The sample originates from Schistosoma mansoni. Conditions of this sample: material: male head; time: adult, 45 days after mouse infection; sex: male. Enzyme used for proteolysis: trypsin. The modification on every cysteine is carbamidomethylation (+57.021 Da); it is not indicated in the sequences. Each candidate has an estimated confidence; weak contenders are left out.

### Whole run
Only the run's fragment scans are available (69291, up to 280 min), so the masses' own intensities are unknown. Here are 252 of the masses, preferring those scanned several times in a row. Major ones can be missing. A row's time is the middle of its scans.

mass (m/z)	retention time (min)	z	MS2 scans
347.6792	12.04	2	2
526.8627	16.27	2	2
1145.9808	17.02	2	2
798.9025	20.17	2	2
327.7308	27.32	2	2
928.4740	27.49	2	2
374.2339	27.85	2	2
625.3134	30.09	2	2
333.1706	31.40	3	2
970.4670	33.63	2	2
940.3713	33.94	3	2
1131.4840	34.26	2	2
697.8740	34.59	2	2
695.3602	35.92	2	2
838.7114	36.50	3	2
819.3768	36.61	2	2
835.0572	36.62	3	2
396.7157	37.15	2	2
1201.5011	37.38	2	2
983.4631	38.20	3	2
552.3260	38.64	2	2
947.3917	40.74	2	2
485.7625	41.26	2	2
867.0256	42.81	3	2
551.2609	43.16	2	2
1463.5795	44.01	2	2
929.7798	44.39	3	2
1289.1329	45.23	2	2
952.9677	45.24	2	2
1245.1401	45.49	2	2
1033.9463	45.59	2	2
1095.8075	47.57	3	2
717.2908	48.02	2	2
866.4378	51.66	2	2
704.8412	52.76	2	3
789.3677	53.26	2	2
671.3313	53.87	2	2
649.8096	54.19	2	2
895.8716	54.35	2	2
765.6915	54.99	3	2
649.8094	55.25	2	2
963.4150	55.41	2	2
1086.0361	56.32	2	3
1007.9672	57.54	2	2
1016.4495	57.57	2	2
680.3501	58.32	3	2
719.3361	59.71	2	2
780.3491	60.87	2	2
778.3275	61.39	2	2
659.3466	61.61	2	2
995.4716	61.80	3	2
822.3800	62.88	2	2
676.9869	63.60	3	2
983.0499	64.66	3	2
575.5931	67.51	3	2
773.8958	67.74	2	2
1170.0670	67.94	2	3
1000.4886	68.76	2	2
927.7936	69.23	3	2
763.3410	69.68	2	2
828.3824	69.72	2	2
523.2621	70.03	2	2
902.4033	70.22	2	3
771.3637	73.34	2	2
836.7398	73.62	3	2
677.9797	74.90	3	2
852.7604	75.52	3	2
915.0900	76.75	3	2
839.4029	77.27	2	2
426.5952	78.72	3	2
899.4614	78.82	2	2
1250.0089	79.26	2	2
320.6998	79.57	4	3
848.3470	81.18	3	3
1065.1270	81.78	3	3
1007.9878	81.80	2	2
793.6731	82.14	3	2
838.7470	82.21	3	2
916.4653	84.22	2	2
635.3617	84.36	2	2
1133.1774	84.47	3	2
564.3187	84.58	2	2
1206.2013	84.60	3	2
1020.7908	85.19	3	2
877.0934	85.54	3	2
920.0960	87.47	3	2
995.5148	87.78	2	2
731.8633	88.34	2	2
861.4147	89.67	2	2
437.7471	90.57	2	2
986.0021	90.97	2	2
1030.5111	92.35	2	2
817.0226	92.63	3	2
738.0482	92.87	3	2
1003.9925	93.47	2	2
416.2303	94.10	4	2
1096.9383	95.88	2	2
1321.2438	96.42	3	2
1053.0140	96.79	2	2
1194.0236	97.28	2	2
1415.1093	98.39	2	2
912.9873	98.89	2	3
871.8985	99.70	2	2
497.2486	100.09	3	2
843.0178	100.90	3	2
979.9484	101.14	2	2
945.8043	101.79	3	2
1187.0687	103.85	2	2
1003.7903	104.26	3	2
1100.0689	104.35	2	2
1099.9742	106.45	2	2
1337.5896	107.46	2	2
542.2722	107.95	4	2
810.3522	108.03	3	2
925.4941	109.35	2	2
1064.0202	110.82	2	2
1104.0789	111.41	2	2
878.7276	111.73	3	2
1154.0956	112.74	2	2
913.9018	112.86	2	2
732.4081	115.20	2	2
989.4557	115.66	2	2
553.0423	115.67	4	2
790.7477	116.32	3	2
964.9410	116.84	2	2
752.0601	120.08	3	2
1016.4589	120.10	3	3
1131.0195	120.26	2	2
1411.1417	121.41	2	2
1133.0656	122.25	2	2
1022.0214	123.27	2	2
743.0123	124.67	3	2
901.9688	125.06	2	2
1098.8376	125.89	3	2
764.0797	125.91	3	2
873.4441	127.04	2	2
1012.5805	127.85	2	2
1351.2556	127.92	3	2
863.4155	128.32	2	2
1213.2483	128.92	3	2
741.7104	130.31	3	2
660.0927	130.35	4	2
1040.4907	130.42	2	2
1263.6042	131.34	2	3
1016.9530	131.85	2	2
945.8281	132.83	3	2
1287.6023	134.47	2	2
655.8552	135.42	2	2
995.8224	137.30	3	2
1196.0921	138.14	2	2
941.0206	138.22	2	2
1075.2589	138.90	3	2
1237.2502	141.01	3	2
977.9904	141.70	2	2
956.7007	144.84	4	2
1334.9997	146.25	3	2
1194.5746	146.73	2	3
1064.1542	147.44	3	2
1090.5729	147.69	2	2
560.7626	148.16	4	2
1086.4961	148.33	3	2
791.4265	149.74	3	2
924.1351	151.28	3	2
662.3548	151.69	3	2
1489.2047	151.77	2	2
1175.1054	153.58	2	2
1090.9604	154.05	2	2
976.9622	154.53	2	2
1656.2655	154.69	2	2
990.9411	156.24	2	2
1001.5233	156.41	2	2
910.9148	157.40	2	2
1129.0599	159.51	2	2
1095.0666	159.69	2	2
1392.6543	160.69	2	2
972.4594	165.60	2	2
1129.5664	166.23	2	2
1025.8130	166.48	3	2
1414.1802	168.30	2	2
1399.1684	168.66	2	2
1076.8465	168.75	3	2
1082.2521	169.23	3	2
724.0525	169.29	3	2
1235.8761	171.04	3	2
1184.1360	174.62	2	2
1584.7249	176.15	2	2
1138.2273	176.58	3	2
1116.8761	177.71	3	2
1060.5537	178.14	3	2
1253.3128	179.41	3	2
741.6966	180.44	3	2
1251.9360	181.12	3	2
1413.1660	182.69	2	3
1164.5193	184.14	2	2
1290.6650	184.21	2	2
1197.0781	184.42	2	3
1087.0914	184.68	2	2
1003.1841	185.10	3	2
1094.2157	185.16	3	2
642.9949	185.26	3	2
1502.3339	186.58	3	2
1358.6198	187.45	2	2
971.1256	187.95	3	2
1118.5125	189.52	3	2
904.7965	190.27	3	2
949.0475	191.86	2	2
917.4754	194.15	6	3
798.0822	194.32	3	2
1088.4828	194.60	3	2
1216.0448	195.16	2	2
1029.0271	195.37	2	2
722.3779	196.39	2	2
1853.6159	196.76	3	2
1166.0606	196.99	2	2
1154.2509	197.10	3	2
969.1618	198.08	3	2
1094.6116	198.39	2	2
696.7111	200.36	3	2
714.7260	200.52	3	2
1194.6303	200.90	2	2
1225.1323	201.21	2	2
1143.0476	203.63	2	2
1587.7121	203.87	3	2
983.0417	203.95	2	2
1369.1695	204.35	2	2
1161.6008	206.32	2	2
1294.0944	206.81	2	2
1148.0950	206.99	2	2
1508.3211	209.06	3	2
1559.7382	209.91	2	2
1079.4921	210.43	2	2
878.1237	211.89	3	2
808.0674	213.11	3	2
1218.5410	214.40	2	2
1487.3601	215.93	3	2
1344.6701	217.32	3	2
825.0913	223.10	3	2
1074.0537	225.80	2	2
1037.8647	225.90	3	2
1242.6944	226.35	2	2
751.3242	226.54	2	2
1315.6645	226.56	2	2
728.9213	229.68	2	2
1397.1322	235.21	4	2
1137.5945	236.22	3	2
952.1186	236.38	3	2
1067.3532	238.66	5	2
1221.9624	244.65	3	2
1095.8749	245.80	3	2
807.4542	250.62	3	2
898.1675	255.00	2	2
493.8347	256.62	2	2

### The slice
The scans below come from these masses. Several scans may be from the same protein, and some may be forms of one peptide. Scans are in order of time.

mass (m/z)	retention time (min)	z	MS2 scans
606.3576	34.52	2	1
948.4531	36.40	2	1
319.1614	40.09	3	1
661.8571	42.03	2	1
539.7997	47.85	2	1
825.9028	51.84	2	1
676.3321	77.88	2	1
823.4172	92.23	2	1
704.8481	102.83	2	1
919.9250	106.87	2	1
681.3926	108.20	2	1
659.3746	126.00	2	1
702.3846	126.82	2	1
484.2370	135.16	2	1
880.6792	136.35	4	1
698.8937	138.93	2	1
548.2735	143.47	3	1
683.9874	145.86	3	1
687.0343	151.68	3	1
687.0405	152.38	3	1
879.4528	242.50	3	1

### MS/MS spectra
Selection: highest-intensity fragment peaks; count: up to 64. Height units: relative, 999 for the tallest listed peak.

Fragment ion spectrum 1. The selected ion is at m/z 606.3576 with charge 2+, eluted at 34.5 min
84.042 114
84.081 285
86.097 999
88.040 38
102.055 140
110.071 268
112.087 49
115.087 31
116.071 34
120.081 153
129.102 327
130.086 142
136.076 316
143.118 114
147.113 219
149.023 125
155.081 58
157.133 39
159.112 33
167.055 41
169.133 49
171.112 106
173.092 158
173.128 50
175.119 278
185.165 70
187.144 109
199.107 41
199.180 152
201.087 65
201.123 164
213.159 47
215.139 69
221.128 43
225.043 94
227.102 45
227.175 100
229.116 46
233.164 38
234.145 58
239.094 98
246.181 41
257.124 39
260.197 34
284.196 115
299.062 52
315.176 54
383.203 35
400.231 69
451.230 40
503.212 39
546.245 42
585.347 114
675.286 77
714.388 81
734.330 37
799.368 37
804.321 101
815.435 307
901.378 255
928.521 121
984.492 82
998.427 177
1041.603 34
Matched peaks: 84.08 = imm(K-NH3); 86.10 = imm(L/I); 102.06 = imm(E); 112.09 = imm(R-NH3); 143.12 = a2+; 171.11 = b2+; 175.12 = y1+; 284.20 = b3+; 383.20 = y3-NH3+; 400.23 = y3+; 585.35 = y5+; 714.39 = y6+; 815.44 = y7+; 928.52 = y8+; 1041.60 = y9+
Rank 1: GILITEGKPQR (almost certain)

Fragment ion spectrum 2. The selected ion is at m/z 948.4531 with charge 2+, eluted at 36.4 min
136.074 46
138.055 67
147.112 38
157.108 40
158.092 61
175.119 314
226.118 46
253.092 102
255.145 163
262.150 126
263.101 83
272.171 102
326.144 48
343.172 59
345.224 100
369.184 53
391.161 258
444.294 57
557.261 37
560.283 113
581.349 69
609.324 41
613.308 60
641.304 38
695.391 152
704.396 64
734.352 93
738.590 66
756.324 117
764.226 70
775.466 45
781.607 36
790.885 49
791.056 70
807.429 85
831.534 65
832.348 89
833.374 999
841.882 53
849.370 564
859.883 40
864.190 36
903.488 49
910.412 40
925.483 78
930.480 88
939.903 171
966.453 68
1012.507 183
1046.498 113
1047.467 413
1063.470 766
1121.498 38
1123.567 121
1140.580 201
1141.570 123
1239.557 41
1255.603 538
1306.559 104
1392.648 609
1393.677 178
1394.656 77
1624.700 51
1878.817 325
Matched peaks: 157.11 = y1-H2O+; 158.09 = y1-NH3+; 175.12 = y1+; 263.10 = b2+; 345.22 = y3+; 391.16 = b3+; 444.29 = y4+; 581.35 = y5+; 613.31 = a5+; 641.30 = b5+; 695.39 = y6+; 756.32 = b6+; 925.48 = y8+; 1012.51 = y9+; 1140.58 = y10+; 1255.60 = y11+; 1392.65 = y12+
Rank 1: FDQIHDQSTENHVAVR (almost certain)
Probably co-isolated: RGEVYEDVDGSESSNPR (2+), giving 272.17 = y2+; 343.17 = b3+; 833.37 = y8+; 849.37 = b7+; 1047.47 = y10+; 1063.47 = b9+

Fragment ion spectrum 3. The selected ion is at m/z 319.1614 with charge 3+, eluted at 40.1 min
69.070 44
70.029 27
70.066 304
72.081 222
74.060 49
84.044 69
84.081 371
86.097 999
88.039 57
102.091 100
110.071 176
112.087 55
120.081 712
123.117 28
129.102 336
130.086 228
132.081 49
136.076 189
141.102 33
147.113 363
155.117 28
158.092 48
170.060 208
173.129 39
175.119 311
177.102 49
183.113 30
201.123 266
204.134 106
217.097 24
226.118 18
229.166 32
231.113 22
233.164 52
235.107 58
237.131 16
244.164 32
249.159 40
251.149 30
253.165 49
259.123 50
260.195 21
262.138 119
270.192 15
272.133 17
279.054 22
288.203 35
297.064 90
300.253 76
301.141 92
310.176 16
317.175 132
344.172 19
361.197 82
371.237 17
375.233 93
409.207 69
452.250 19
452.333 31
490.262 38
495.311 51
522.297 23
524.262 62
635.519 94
Matched peaks: nothing assigned
Rank 1: none found

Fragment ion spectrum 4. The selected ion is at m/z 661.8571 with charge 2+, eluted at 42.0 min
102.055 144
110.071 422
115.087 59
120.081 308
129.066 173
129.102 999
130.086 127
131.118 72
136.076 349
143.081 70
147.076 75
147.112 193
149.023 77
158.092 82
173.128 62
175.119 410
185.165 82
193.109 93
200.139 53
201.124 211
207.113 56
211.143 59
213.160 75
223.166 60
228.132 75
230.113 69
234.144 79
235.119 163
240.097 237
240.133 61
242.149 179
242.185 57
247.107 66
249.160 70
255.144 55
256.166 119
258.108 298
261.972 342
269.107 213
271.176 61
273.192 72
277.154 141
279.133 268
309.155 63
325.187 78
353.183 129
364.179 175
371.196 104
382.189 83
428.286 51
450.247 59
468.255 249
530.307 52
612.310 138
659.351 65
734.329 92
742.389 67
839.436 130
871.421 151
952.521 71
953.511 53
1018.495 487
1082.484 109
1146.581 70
Matched peaks: 102.06 = a1+; 110.07 = imm(H); 129.10 = y1-H2O+; 130.09 = y1-NH3+; 147.11 = y1+; 230.11 = a2+; 234.14 = y2+; 240.10 = b2-H2O+; 258.11 = b2+; 353.18 = b3-H2O+; 371.20 = b3+; 450.25 = y4-H2O+; 468.26 = y4+; 612.31 = y6+; 839.44 = y8+
Rank 1: EQIINLGSPHSK (almost certain)

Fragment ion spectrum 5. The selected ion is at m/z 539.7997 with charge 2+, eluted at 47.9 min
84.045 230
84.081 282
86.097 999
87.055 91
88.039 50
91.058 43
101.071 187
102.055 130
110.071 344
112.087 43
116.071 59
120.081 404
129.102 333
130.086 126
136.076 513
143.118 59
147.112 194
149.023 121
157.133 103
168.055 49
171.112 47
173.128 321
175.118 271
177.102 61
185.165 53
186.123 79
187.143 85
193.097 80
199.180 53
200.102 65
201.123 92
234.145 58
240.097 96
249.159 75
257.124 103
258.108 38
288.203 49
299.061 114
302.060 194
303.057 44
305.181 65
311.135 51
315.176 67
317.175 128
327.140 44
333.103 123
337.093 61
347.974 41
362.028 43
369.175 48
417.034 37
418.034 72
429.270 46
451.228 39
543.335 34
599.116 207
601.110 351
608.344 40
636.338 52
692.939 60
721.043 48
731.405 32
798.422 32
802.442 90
Matched peaks: 84.05 = imm(Q-NH3); 84.08 = imm(K-NH3); 86.10 = imm(L/I); 101.07 = imm(Q); 120.08 = imm(F); 129.10 = y1-H2O+; 130.09 = y1-NH3+; 147.11 = y1+; 173.13 = a2+; 201.12 = b2+; 234.15 = y2+; 305.18 = y3+
Rank 1: SLQAQFVASK (highly likely)

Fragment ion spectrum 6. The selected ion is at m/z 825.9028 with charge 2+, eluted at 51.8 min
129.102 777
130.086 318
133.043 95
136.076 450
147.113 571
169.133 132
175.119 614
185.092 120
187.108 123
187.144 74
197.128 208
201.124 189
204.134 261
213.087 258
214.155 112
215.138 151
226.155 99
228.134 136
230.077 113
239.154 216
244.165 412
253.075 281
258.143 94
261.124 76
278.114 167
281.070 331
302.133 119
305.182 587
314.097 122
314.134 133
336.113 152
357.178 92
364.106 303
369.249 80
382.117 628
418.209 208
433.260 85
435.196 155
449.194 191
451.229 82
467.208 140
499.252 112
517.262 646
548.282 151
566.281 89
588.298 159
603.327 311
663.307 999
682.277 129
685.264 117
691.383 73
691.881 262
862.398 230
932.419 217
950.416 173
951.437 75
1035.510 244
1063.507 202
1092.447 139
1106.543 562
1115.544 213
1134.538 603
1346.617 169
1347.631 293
Matched peaks: 129.10 = y1-H2O+; 130.09 = y1-NH3+; 136.08 = imm(Y); 147.11 = y1+; 187.11 = y2-NH3+; 204.13 = y2+; 305.18 = y3+; 314.13 = internal PDT; 435.20 = b3+; 499.25 = y5-H2O+; 517.26 = y5+; 548.28 = b4+; 588.30 = y6+; 663.31 = b5+; 932.42 = b8-H2O+; 950.42 = b8+; 1035.51 = a9+; 1063.51 = b9+; 1106.54 = a10+; 1134.54 = b10+; 1346.62 = b12+
Rank 1: YRDIN[Deamidated]GETIAPDTGK (almost certain)

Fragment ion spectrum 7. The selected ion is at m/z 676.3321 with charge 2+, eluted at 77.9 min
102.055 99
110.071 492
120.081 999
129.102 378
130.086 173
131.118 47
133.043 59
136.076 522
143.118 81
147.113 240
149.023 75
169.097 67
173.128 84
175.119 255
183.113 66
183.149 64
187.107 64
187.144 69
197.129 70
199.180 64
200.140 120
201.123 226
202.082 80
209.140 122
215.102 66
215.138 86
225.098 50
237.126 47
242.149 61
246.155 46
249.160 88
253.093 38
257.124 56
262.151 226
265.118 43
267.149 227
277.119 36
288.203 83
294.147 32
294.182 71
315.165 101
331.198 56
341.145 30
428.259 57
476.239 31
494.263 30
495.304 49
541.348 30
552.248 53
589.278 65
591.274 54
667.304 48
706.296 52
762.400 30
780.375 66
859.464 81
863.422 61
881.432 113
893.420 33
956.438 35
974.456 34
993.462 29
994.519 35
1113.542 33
Matched peaks: 102.06 = imm(E); 136.08 = imm(Y); 175.12 = y1+; 202.08 = a2+; 246.16 = y2+; 667.30 = y5+; 863.42 = y7-H2O+; 881.43 = y7+; 994.52 = y8+
Rank 1: DNQITIEYEAR (about even)

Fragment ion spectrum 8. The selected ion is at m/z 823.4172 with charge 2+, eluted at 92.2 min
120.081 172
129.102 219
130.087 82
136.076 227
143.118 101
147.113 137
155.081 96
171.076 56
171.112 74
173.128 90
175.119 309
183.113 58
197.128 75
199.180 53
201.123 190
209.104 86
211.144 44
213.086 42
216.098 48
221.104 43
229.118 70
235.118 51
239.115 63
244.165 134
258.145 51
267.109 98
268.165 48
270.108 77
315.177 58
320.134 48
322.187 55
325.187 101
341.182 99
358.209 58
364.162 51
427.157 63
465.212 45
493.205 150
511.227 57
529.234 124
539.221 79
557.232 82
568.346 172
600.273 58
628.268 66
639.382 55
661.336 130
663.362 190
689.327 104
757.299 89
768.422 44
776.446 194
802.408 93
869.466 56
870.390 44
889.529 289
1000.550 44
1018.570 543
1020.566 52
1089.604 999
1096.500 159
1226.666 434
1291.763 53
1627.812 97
Matched peaks: 120.08 = imm(F); 175.12 = y1+; 209.10 = internal HA; 221.10 = internal TH-H2O; 239.12 = internal TH; 322.19 = y2+; 529.23 = a6+; 539.22 = b6-H2O+; 557.23 = b6+; 600.27 = a7+; 628.27 = b7+; 663.36 = y5+; 776.45 = y6+; 870.39 = b9+; 889.53 = y7+; 1000.55 = y8-H2O+; 1018.57 = y8+; 1089.60 = y9+; 1226.67 = y10+
Rank 1: SSGSTHAELINNLFR (almost certain)

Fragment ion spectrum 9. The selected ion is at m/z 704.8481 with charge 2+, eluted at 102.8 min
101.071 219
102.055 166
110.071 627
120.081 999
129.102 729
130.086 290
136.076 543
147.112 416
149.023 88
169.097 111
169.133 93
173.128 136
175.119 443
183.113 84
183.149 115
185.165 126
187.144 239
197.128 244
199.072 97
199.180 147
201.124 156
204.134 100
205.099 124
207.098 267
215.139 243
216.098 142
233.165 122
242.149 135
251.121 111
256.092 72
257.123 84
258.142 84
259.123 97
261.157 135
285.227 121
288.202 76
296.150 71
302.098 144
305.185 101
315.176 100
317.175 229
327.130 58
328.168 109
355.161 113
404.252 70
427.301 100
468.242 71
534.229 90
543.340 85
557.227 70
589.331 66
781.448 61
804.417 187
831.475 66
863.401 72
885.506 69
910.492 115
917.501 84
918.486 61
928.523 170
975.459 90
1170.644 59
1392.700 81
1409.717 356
Matched peaks: 101.07 = imm(Q); 102.06 = a1+; 120.08 = imm(F); 129.10 = y1-H2O+; 130.09 = y1-NH3+; 147.11 = y1+; 199.07 = b2-H2O+; 327.13 = b3-H2O+
Rank 1: ESQINAIEETFK (about even)

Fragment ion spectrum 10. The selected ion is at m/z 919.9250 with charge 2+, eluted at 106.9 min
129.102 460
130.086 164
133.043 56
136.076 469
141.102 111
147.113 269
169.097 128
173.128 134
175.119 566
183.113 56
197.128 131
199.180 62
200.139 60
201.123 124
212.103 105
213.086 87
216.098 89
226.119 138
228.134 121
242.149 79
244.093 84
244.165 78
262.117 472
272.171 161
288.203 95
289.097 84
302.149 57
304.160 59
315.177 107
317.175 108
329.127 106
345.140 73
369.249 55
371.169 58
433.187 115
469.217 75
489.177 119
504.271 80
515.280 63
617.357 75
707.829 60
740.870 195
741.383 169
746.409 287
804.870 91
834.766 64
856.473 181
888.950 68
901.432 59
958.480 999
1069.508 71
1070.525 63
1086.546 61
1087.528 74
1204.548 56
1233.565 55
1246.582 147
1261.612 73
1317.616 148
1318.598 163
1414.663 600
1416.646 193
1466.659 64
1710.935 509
Matched peaks: 133.04 = imm(C(cam)); 136.08 = imm(Y); 141.10 = internal PA-CO; 169.10 = internal PA; 173.13 = internal LS-CO; 175.12 = y1+; 183.11 = internal LS-H2O; 201.12 = internal LS; 213.09 = internal PD; 226.12 = internal QP; 262.12 = b2+; 289.10 = internal CQ; 304.16 = y2+; 329.13 = internal PAC; 504.27 = y4+; 617.36 = y5+; 707.83 = y12++; 746.41 = y6+; 958.48 = y8+; 1069.51 = y9-NH3+; 1086.55 = y9+; 1246.58 = y10+; 1317.62 = y11+; 1414.66 = y12+
Rank 1: FNYPACQPDELSIER (almost certain)

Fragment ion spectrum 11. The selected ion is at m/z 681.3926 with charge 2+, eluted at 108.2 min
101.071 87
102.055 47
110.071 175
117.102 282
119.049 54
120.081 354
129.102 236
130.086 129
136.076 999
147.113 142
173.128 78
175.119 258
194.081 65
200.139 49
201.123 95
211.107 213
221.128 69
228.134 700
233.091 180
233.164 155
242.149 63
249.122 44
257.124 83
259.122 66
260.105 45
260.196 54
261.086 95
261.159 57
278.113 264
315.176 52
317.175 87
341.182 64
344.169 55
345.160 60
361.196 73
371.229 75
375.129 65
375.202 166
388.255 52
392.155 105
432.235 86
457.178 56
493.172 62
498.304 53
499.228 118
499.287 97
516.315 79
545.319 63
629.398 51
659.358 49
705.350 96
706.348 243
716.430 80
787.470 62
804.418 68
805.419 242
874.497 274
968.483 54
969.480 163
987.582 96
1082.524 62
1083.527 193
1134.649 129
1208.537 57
Matched peaks: 101.07 = imm(Q); 120.08 = imm(F); 129.10 = y1-H2O+; 130.09 = y1-NH3+; 147.11 = y1+; 200.14 = a2+; 211.11 = b2-NH3+; 228.13 = b2+; 260.20 = y2+; 371.23 = y3-NH3+; 375.20 = b3+; 388.26 = y3+; 498.30 = y4-H2O+; 499.29 = y4-NH3+; 516.32 = y4+; 629.40 = y5+; 716.43 = y6+; 787.47 = y7+; 874.50 = y8+; 987.58 = y9+; 1134.65 = y10+
Rank 1: VQFISASIQQLK (almost certain)
Probably co-isolated: YNNYVCLAWR (2+), giving 175.12 = y1+; 278.11 = b2+; 361.20 = y2+; 392.16 = b3+; 432.24 = y3+; 545.32 = y4+; 705.35 = y5+; 804.42 = y6+

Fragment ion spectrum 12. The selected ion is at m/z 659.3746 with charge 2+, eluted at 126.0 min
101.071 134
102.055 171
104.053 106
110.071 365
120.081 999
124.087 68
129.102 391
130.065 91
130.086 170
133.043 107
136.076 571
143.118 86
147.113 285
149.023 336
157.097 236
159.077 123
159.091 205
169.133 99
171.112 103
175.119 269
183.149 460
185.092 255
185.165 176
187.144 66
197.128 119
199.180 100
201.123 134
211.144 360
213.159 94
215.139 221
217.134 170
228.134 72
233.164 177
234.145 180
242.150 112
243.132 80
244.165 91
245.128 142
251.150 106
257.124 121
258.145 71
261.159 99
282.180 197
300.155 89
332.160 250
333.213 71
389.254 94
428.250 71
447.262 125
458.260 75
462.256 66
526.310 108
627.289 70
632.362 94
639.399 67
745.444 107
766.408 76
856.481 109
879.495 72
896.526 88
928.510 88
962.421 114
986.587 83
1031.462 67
Matched peaks: 101.07 = imm(Q); 102.06 = imm(E); 120.08 = imm(F); 129.10 = y1-H2O+; 130.09 = y1-NH3+; 147.11 = y1+; 157.10 = a2+; 185.09 = b2+; 234.15 = y2+; 300.16 = internal GLE; 332.16 = b3+; 333.21 = y3+; 428.25 = y8-H2O++; 462.26 = y4+; 632.36 = y6+; 745.44 = y7+; 986.59 = y9+
Rank 1: SPFIQLGLEVSK (almost certain)

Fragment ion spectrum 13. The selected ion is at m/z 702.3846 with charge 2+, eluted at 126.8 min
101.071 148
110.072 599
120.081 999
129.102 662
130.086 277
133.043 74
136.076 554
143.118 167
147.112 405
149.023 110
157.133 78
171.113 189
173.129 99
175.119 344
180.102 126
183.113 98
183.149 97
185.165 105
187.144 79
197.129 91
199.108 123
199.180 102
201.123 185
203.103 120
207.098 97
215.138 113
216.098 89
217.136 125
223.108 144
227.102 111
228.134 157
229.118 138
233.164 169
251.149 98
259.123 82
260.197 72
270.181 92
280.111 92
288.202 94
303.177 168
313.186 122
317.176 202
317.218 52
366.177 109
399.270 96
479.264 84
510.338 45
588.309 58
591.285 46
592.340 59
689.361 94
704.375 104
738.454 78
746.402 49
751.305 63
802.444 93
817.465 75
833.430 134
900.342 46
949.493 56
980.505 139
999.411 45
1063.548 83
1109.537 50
Matched peaks: 101.07 = imm(Q); 120.08 = imm(F); 129.10 = a2+; 175.12 = y1+; 228.13 = b3+; 303.18 = y2+; 802.44 = b8+; 1063.55 = y9+
Rank 1: GVAINFVTLADQR (almost certain)

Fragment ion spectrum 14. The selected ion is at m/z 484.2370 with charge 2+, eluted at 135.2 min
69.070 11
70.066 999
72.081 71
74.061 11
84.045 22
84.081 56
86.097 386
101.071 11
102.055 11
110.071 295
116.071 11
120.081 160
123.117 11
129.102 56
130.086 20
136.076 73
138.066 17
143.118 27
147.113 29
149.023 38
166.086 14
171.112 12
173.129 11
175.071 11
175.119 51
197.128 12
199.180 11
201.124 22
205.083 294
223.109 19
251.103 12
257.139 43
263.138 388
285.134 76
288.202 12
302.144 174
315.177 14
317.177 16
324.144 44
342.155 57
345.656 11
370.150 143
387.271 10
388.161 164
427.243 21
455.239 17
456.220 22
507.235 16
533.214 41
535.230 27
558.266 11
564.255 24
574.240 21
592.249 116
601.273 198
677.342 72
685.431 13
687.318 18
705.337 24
Matched peaks: 70.07 = imm(P); 86.10 = imm(L/I); 110.07 = imm(H); 120.08 = imm(F); 136.08 = imm(Y); 143.12 = internal GL-CO; 166.09 = y1+; 171.11 = internal GL; 223.11 = a2+; 251.10 = b2+; 257.14 = internal HF-CO; 263.14 = y2+; 285.13 = internal HF; 342.16 = internal HFG; 370.15 = b3-H2O+; 388.16 = b3+; 455.24 = internal HFGL; 507.24 = a4+; 535.23 = b4+; 564.26 = a5+; 574.24 = b5-H2O+; 592.25 = b5+; 677.34 = a6+; 687.32 = b6-H2O+; 705.34 = b6+
Rank 1: SYHFGLPF (almost certain)

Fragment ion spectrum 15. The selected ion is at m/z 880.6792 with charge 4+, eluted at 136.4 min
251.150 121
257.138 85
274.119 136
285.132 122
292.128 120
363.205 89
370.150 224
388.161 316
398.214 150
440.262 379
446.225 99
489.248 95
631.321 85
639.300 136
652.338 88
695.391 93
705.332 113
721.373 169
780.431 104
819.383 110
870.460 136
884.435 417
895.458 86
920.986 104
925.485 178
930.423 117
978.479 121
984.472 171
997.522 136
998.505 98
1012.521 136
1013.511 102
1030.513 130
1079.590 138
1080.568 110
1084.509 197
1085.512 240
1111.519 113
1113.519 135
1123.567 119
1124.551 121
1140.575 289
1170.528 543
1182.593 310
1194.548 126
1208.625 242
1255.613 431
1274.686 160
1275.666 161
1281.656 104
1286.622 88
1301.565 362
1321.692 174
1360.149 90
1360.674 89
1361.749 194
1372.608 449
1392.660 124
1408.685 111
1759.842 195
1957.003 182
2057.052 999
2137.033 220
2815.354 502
Relative to scan 2, this peptide measures about 1623.80 Da heavier. Shared peaks include scan 2's y6+, y8+, y9+, y10+, y11+ and y12+.
Matched peaks: 370.15 = b3-H2O+; 388.16 = b3+; 695.39 = y6+; 705.33 = b6+; 925.49 = y8+; 1012.52 = y9+; 1140.58 = y10+; 1255.61 = y11+; 1392.66 = y12+; 2815.35 = y24+
Rank 1: SYHFGLPFALYGDRFDQIHDQSTENHVAVR (highly likely)

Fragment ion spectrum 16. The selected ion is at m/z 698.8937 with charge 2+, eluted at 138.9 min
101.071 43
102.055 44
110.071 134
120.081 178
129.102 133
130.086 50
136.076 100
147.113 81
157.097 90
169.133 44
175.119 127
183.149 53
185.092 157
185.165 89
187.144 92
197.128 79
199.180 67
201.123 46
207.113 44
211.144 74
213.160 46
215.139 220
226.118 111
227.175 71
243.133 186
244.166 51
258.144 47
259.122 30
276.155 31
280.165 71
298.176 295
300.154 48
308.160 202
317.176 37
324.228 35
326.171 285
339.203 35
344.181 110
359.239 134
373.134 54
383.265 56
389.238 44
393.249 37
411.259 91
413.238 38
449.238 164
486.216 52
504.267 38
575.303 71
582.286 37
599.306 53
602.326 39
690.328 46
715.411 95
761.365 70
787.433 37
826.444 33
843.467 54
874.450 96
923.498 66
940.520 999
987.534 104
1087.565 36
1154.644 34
Matched peaks: 101.07 = imm(Q); 102.06 = a1+; 175.12 = y1+; 215.14 = a2+; 243.13 = b2+; 300.15 = internal DLA; 326.17 = b3-H2O+; 339.20 = internal IPQ; 344.18 = b3+; 359.24 = y3+; 582.29 = internal PQLQD; 602.33 = y5+; 715.41 = y6+; 826.44 = y7-NH3+; 843.47 = y7+; 923.50 = y8-NH3+; 940.52 = y8+; 1154.64 = y10+
Rank 1: ELTIPQLQDLAR (almost certain)

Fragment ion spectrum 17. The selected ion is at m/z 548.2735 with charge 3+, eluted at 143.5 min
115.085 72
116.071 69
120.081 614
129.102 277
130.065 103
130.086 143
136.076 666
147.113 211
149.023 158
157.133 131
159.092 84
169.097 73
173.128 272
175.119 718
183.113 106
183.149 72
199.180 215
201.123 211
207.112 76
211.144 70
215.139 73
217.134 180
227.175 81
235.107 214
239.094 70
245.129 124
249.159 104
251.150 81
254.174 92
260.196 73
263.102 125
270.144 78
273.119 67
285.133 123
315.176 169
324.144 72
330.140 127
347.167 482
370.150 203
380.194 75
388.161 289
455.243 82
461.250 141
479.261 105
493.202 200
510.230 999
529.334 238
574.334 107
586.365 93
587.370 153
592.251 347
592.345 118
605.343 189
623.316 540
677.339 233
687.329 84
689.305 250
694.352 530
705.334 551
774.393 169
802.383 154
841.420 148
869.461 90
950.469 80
Relative to scan 14, the neutral mass is about 675.34 Da heavier. Recurring here: that scan's b3+, b5+ and b6+. Moved by the same mass: scan 14's y1+ to 841.42 (y7+ here).
Matched peaks: 120.08 = imm(F); 136.08 = imm(Y); 175.12 = y1+; 183.15 = internal LP-CO; 211.14 = internal LP; 217.13 = internal PF-CO; 245.13 = internal PF; 273.12 = y2-NH3+; 285.13 = internal HF; 330.14 = y3-NH3+; 347.17 = y3+; 370.15 = b3-H2O+; 388.16 = b3+; 455.24 = internal HFGL; 493.20 = y4-NH3+; 510.23 = y4+; 592.25 = b5+; 623.32 = y5+; 677.34 = b12++; 687.33 = b6-H2O+; 694.35 = y6+; 705.33 = b6+; 774.39 = a7+; 802.38 = b7+; 841.42 = y7+
Rank 1: SYHFGLPFALYGDR (almost certain)

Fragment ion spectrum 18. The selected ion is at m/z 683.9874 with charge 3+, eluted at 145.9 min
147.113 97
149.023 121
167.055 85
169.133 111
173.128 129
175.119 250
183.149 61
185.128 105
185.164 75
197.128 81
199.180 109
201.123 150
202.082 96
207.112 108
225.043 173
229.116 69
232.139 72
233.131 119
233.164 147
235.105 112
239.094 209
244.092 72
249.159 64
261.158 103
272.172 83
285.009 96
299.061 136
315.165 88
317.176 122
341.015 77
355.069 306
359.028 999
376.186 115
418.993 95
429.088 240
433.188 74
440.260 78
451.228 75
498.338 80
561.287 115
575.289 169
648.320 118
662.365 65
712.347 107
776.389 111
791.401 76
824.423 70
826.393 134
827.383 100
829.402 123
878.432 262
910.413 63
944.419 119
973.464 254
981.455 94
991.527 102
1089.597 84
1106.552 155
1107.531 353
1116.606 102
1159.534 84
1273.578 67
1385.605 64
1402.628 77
Matched peaks: 175.12 = y1+; 207.11 = a2+; 235.11 = b2+; 575.29 = y5+; 712.35 = y6+; 826.39 = y7+; 973.46 = y8+; 1159.53 = y9+; 1273.58 = y10+; 1385.61 = y11-NH3+; 1402.63 = y11+
Rank 1: FSLSNVENWFNHSQNAR (almost certain)

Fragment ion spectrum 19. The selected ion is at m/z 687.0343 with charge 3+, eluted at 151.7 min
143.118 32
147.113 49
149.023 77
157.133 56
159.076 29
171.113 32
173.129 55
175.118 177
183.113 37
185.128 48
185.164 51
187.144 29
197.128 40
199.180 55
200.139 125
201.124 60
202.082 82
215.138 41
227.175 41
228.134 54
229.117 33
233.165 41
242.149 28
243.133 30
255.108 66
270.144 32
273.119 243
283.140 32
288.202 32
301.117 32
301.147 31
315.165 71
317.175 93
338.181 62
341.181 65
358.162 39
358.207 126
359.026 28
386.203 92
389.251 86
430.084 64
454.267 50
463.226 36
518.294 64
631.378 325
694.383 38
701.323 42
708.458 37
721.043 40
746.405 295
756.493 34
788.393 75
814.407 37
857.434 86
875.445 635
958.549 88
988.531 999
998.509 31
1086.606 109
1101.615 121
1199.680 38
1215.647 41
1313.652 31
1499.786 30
Matched peaks: 175.12 = y1+; 202.08 = b2+; 283.14 = b3-H2O+; 301.15 = b3+; 708.46 = y6+; 958.55 = y8+; 1086.61 = y9+; 1199.68 = y10+
Rank 1: NSVFINNAIQSYGLILHR (highly likely)

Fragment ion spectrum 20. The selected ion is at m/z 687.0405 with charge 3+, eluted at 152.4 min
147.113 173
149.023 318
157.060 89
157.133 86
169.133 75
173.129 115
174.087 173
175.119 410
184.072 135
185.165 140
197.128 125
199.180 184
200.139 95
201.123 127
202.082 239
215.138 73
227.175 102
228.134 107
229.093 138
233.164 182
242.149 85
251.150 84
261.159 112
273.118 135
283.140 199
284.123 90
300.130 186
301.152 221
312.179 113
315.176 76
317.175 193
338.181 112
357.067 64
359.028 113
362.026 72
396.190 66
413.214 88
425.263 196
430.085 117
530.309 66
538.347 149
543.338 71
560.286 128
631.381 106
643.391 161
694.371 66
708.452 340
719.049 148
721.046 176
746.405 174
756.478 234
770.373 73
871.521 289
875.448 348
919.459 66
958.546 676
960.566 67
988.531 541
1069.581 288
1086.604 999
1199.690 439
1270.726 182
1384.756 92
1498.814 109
The same precursor as scan 19. Recurring here: scan 19's b2+, b3+, y1+, y6+, y8+, y9+ and y10+.
Matched peaks: 174.09 = a2+; 175.12 = y1+; 184.07 = b2-H2O+; 199.18 = internal LI-CO; 200.14 = internal IN-CO; 202.08 = b2+; 227.18 = internal LI; 228.13 = internal IN; 229.09 = internal NN; 233.16 = internal FI-CO; 242.15 = internal IQ; 251.15 = internal LH; 261.16 = internal FI; 283.14 = b3-H2O+; 284.12 = b3-NH3+; 300.13 = internal NNA; 301.15 = b3+; 312.18 = y2+; 413.21 = internal INNA; 425.26 = y3+; 538.35 = y4+; 708.45 = y6+; 871.52 = y7+; 958.55 = y8+; 1069.58 = y9-NH3+; 1086.60 = y9+; 1199.69 = y10+; 1270.73 = y11+; 1384.76 = y12+; 1498.81 = y13+
Rank 1: NSVFINNAIQSYGLILHR (almost certain)

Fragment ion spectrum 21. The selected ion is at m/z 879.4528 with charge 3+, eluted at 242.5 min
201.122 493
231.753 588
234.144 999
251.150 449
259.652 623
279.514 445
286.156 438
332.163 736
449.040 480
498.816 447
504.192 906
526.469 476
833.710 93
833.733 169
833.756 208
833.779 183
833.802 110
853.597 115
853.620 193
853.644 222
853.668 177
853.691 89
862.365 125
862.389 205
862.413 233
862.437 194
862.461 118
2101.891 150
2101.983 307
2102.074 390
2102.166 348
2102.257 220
Matched peaks: nothing assigned
Rank 1: no reliable match

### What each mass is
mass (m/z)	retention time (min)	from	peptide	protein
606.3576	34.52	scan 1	GILITEGKPQR	Putative dreadlocks/dock (G4VBX5)
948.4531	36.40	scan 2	FDQIHDQSTENHVAVR	Protein kinase domain-containing protein (A0A3Q0KTA0)
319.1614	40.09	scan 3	not assigned	-
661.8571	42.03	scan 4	EQIINLGSPHSK	Protein kinase domain-containing protein (A0A3Q0KTA0)
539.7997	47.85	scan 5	SLQAQFVASK	Putative prefoldin subunit (A0A3Q0KHP7)
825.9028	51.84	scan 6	YRDIN[Deamidated]GETIAPDTGK	Protein kinase domain-containing protein (A0A3Q0KTA0)
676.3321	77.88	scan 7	DNQITIEYEAR (uncertain)	Protein kinase domain-containing protein (A0A3Q0KTA0), if the peptide is right
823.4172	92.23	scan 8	SSGSTHAELINNLFR	Protein-L-isoaspartate O-methyltransferase (A0A3Q0KGC9)
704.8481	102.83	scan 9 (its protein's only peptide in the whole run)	ESQINAIEETFK (uncertain)	RNA polymerase II-associated factor 1 homolog (A0A5K4F1R0), if the peptide is right (rests on one peptide)
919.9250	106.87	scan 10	FNYPACQPDELSIER	Putative dreadlocks/dock (G4VBX5)
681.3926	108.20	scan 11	VQFISASIQQLK	Putative prefoldin subunit (A0A3Q0KHP7)
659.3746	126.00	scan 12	SPFIQLGLEVSK	Protein kinase domain-containing protein (A0A3Q0KTA0)
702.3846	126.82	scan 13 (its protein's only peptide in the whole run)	GVAINFVTLADQR	RNA helicase (A0A3Q0KS67) (rests on one peptide)
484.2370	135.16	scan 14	SYHFGLPF	Protein kinase domain-containing protein (A0A3Q0KTA0)
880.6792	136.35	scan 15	SYHFGLPFALYGDRFDQIHDQSTENHVAVR	Protein kinase domain-containing protein (A0A3Q0KTA0)
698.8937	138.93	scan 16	ELTIPQLQDLAR	Putative prefoldin subunit (A0A3Q0KHP7)
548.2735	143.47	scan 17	SYHFGLPFALYGDR	Protein kinase domain-containing protein (A0A3Q0KTA0)
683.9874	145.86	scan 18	FSLSNVENWFNHSQNAR	Protein-L-isoaspartate O-methyltransferase (A0A3Q0KGC9)
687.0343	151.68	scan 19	NSVFINNAIQSYGLILHR	Protein kinase domain-containing protein (A0A3Q0KTA0)
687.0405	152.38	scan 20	NSVFINNAIQSYGLILHR	Protein kinase domain-containing protein (A0A3Q0KTA0)
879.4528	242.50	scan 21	not assigned	-

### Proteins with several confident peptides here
- Scans 1 and 10: 2 peptides of Putative dreadlocks/dock (G4VBX5). These scans cover residues 249-263 and 280-290 of its 692 residues.
- Scans 2, 4, 6, 12, 14, 15, 17, 19 and 20: 8 peptides of Protein kinase domain-containing protein (A0A3Q0KTA0). These scans cover residues 94-111, 115-129, 258-269 and 318-359 of its 523 residues. Scan 7 may belong here too.
- Scans 5, 11 and 16: 3 peptides of Putative prefoldin subunit (A0A3Q0KHP7). These scans cover residues 10-21 and 27-48 of its 152 residues.
- Scans 8 and 18: 2 peptides of Protein-L-isoaspartate O-methyltransferase (A0A3Q0KGC9). These scans cover residues 5-19 and 118-134 of its 275 residues.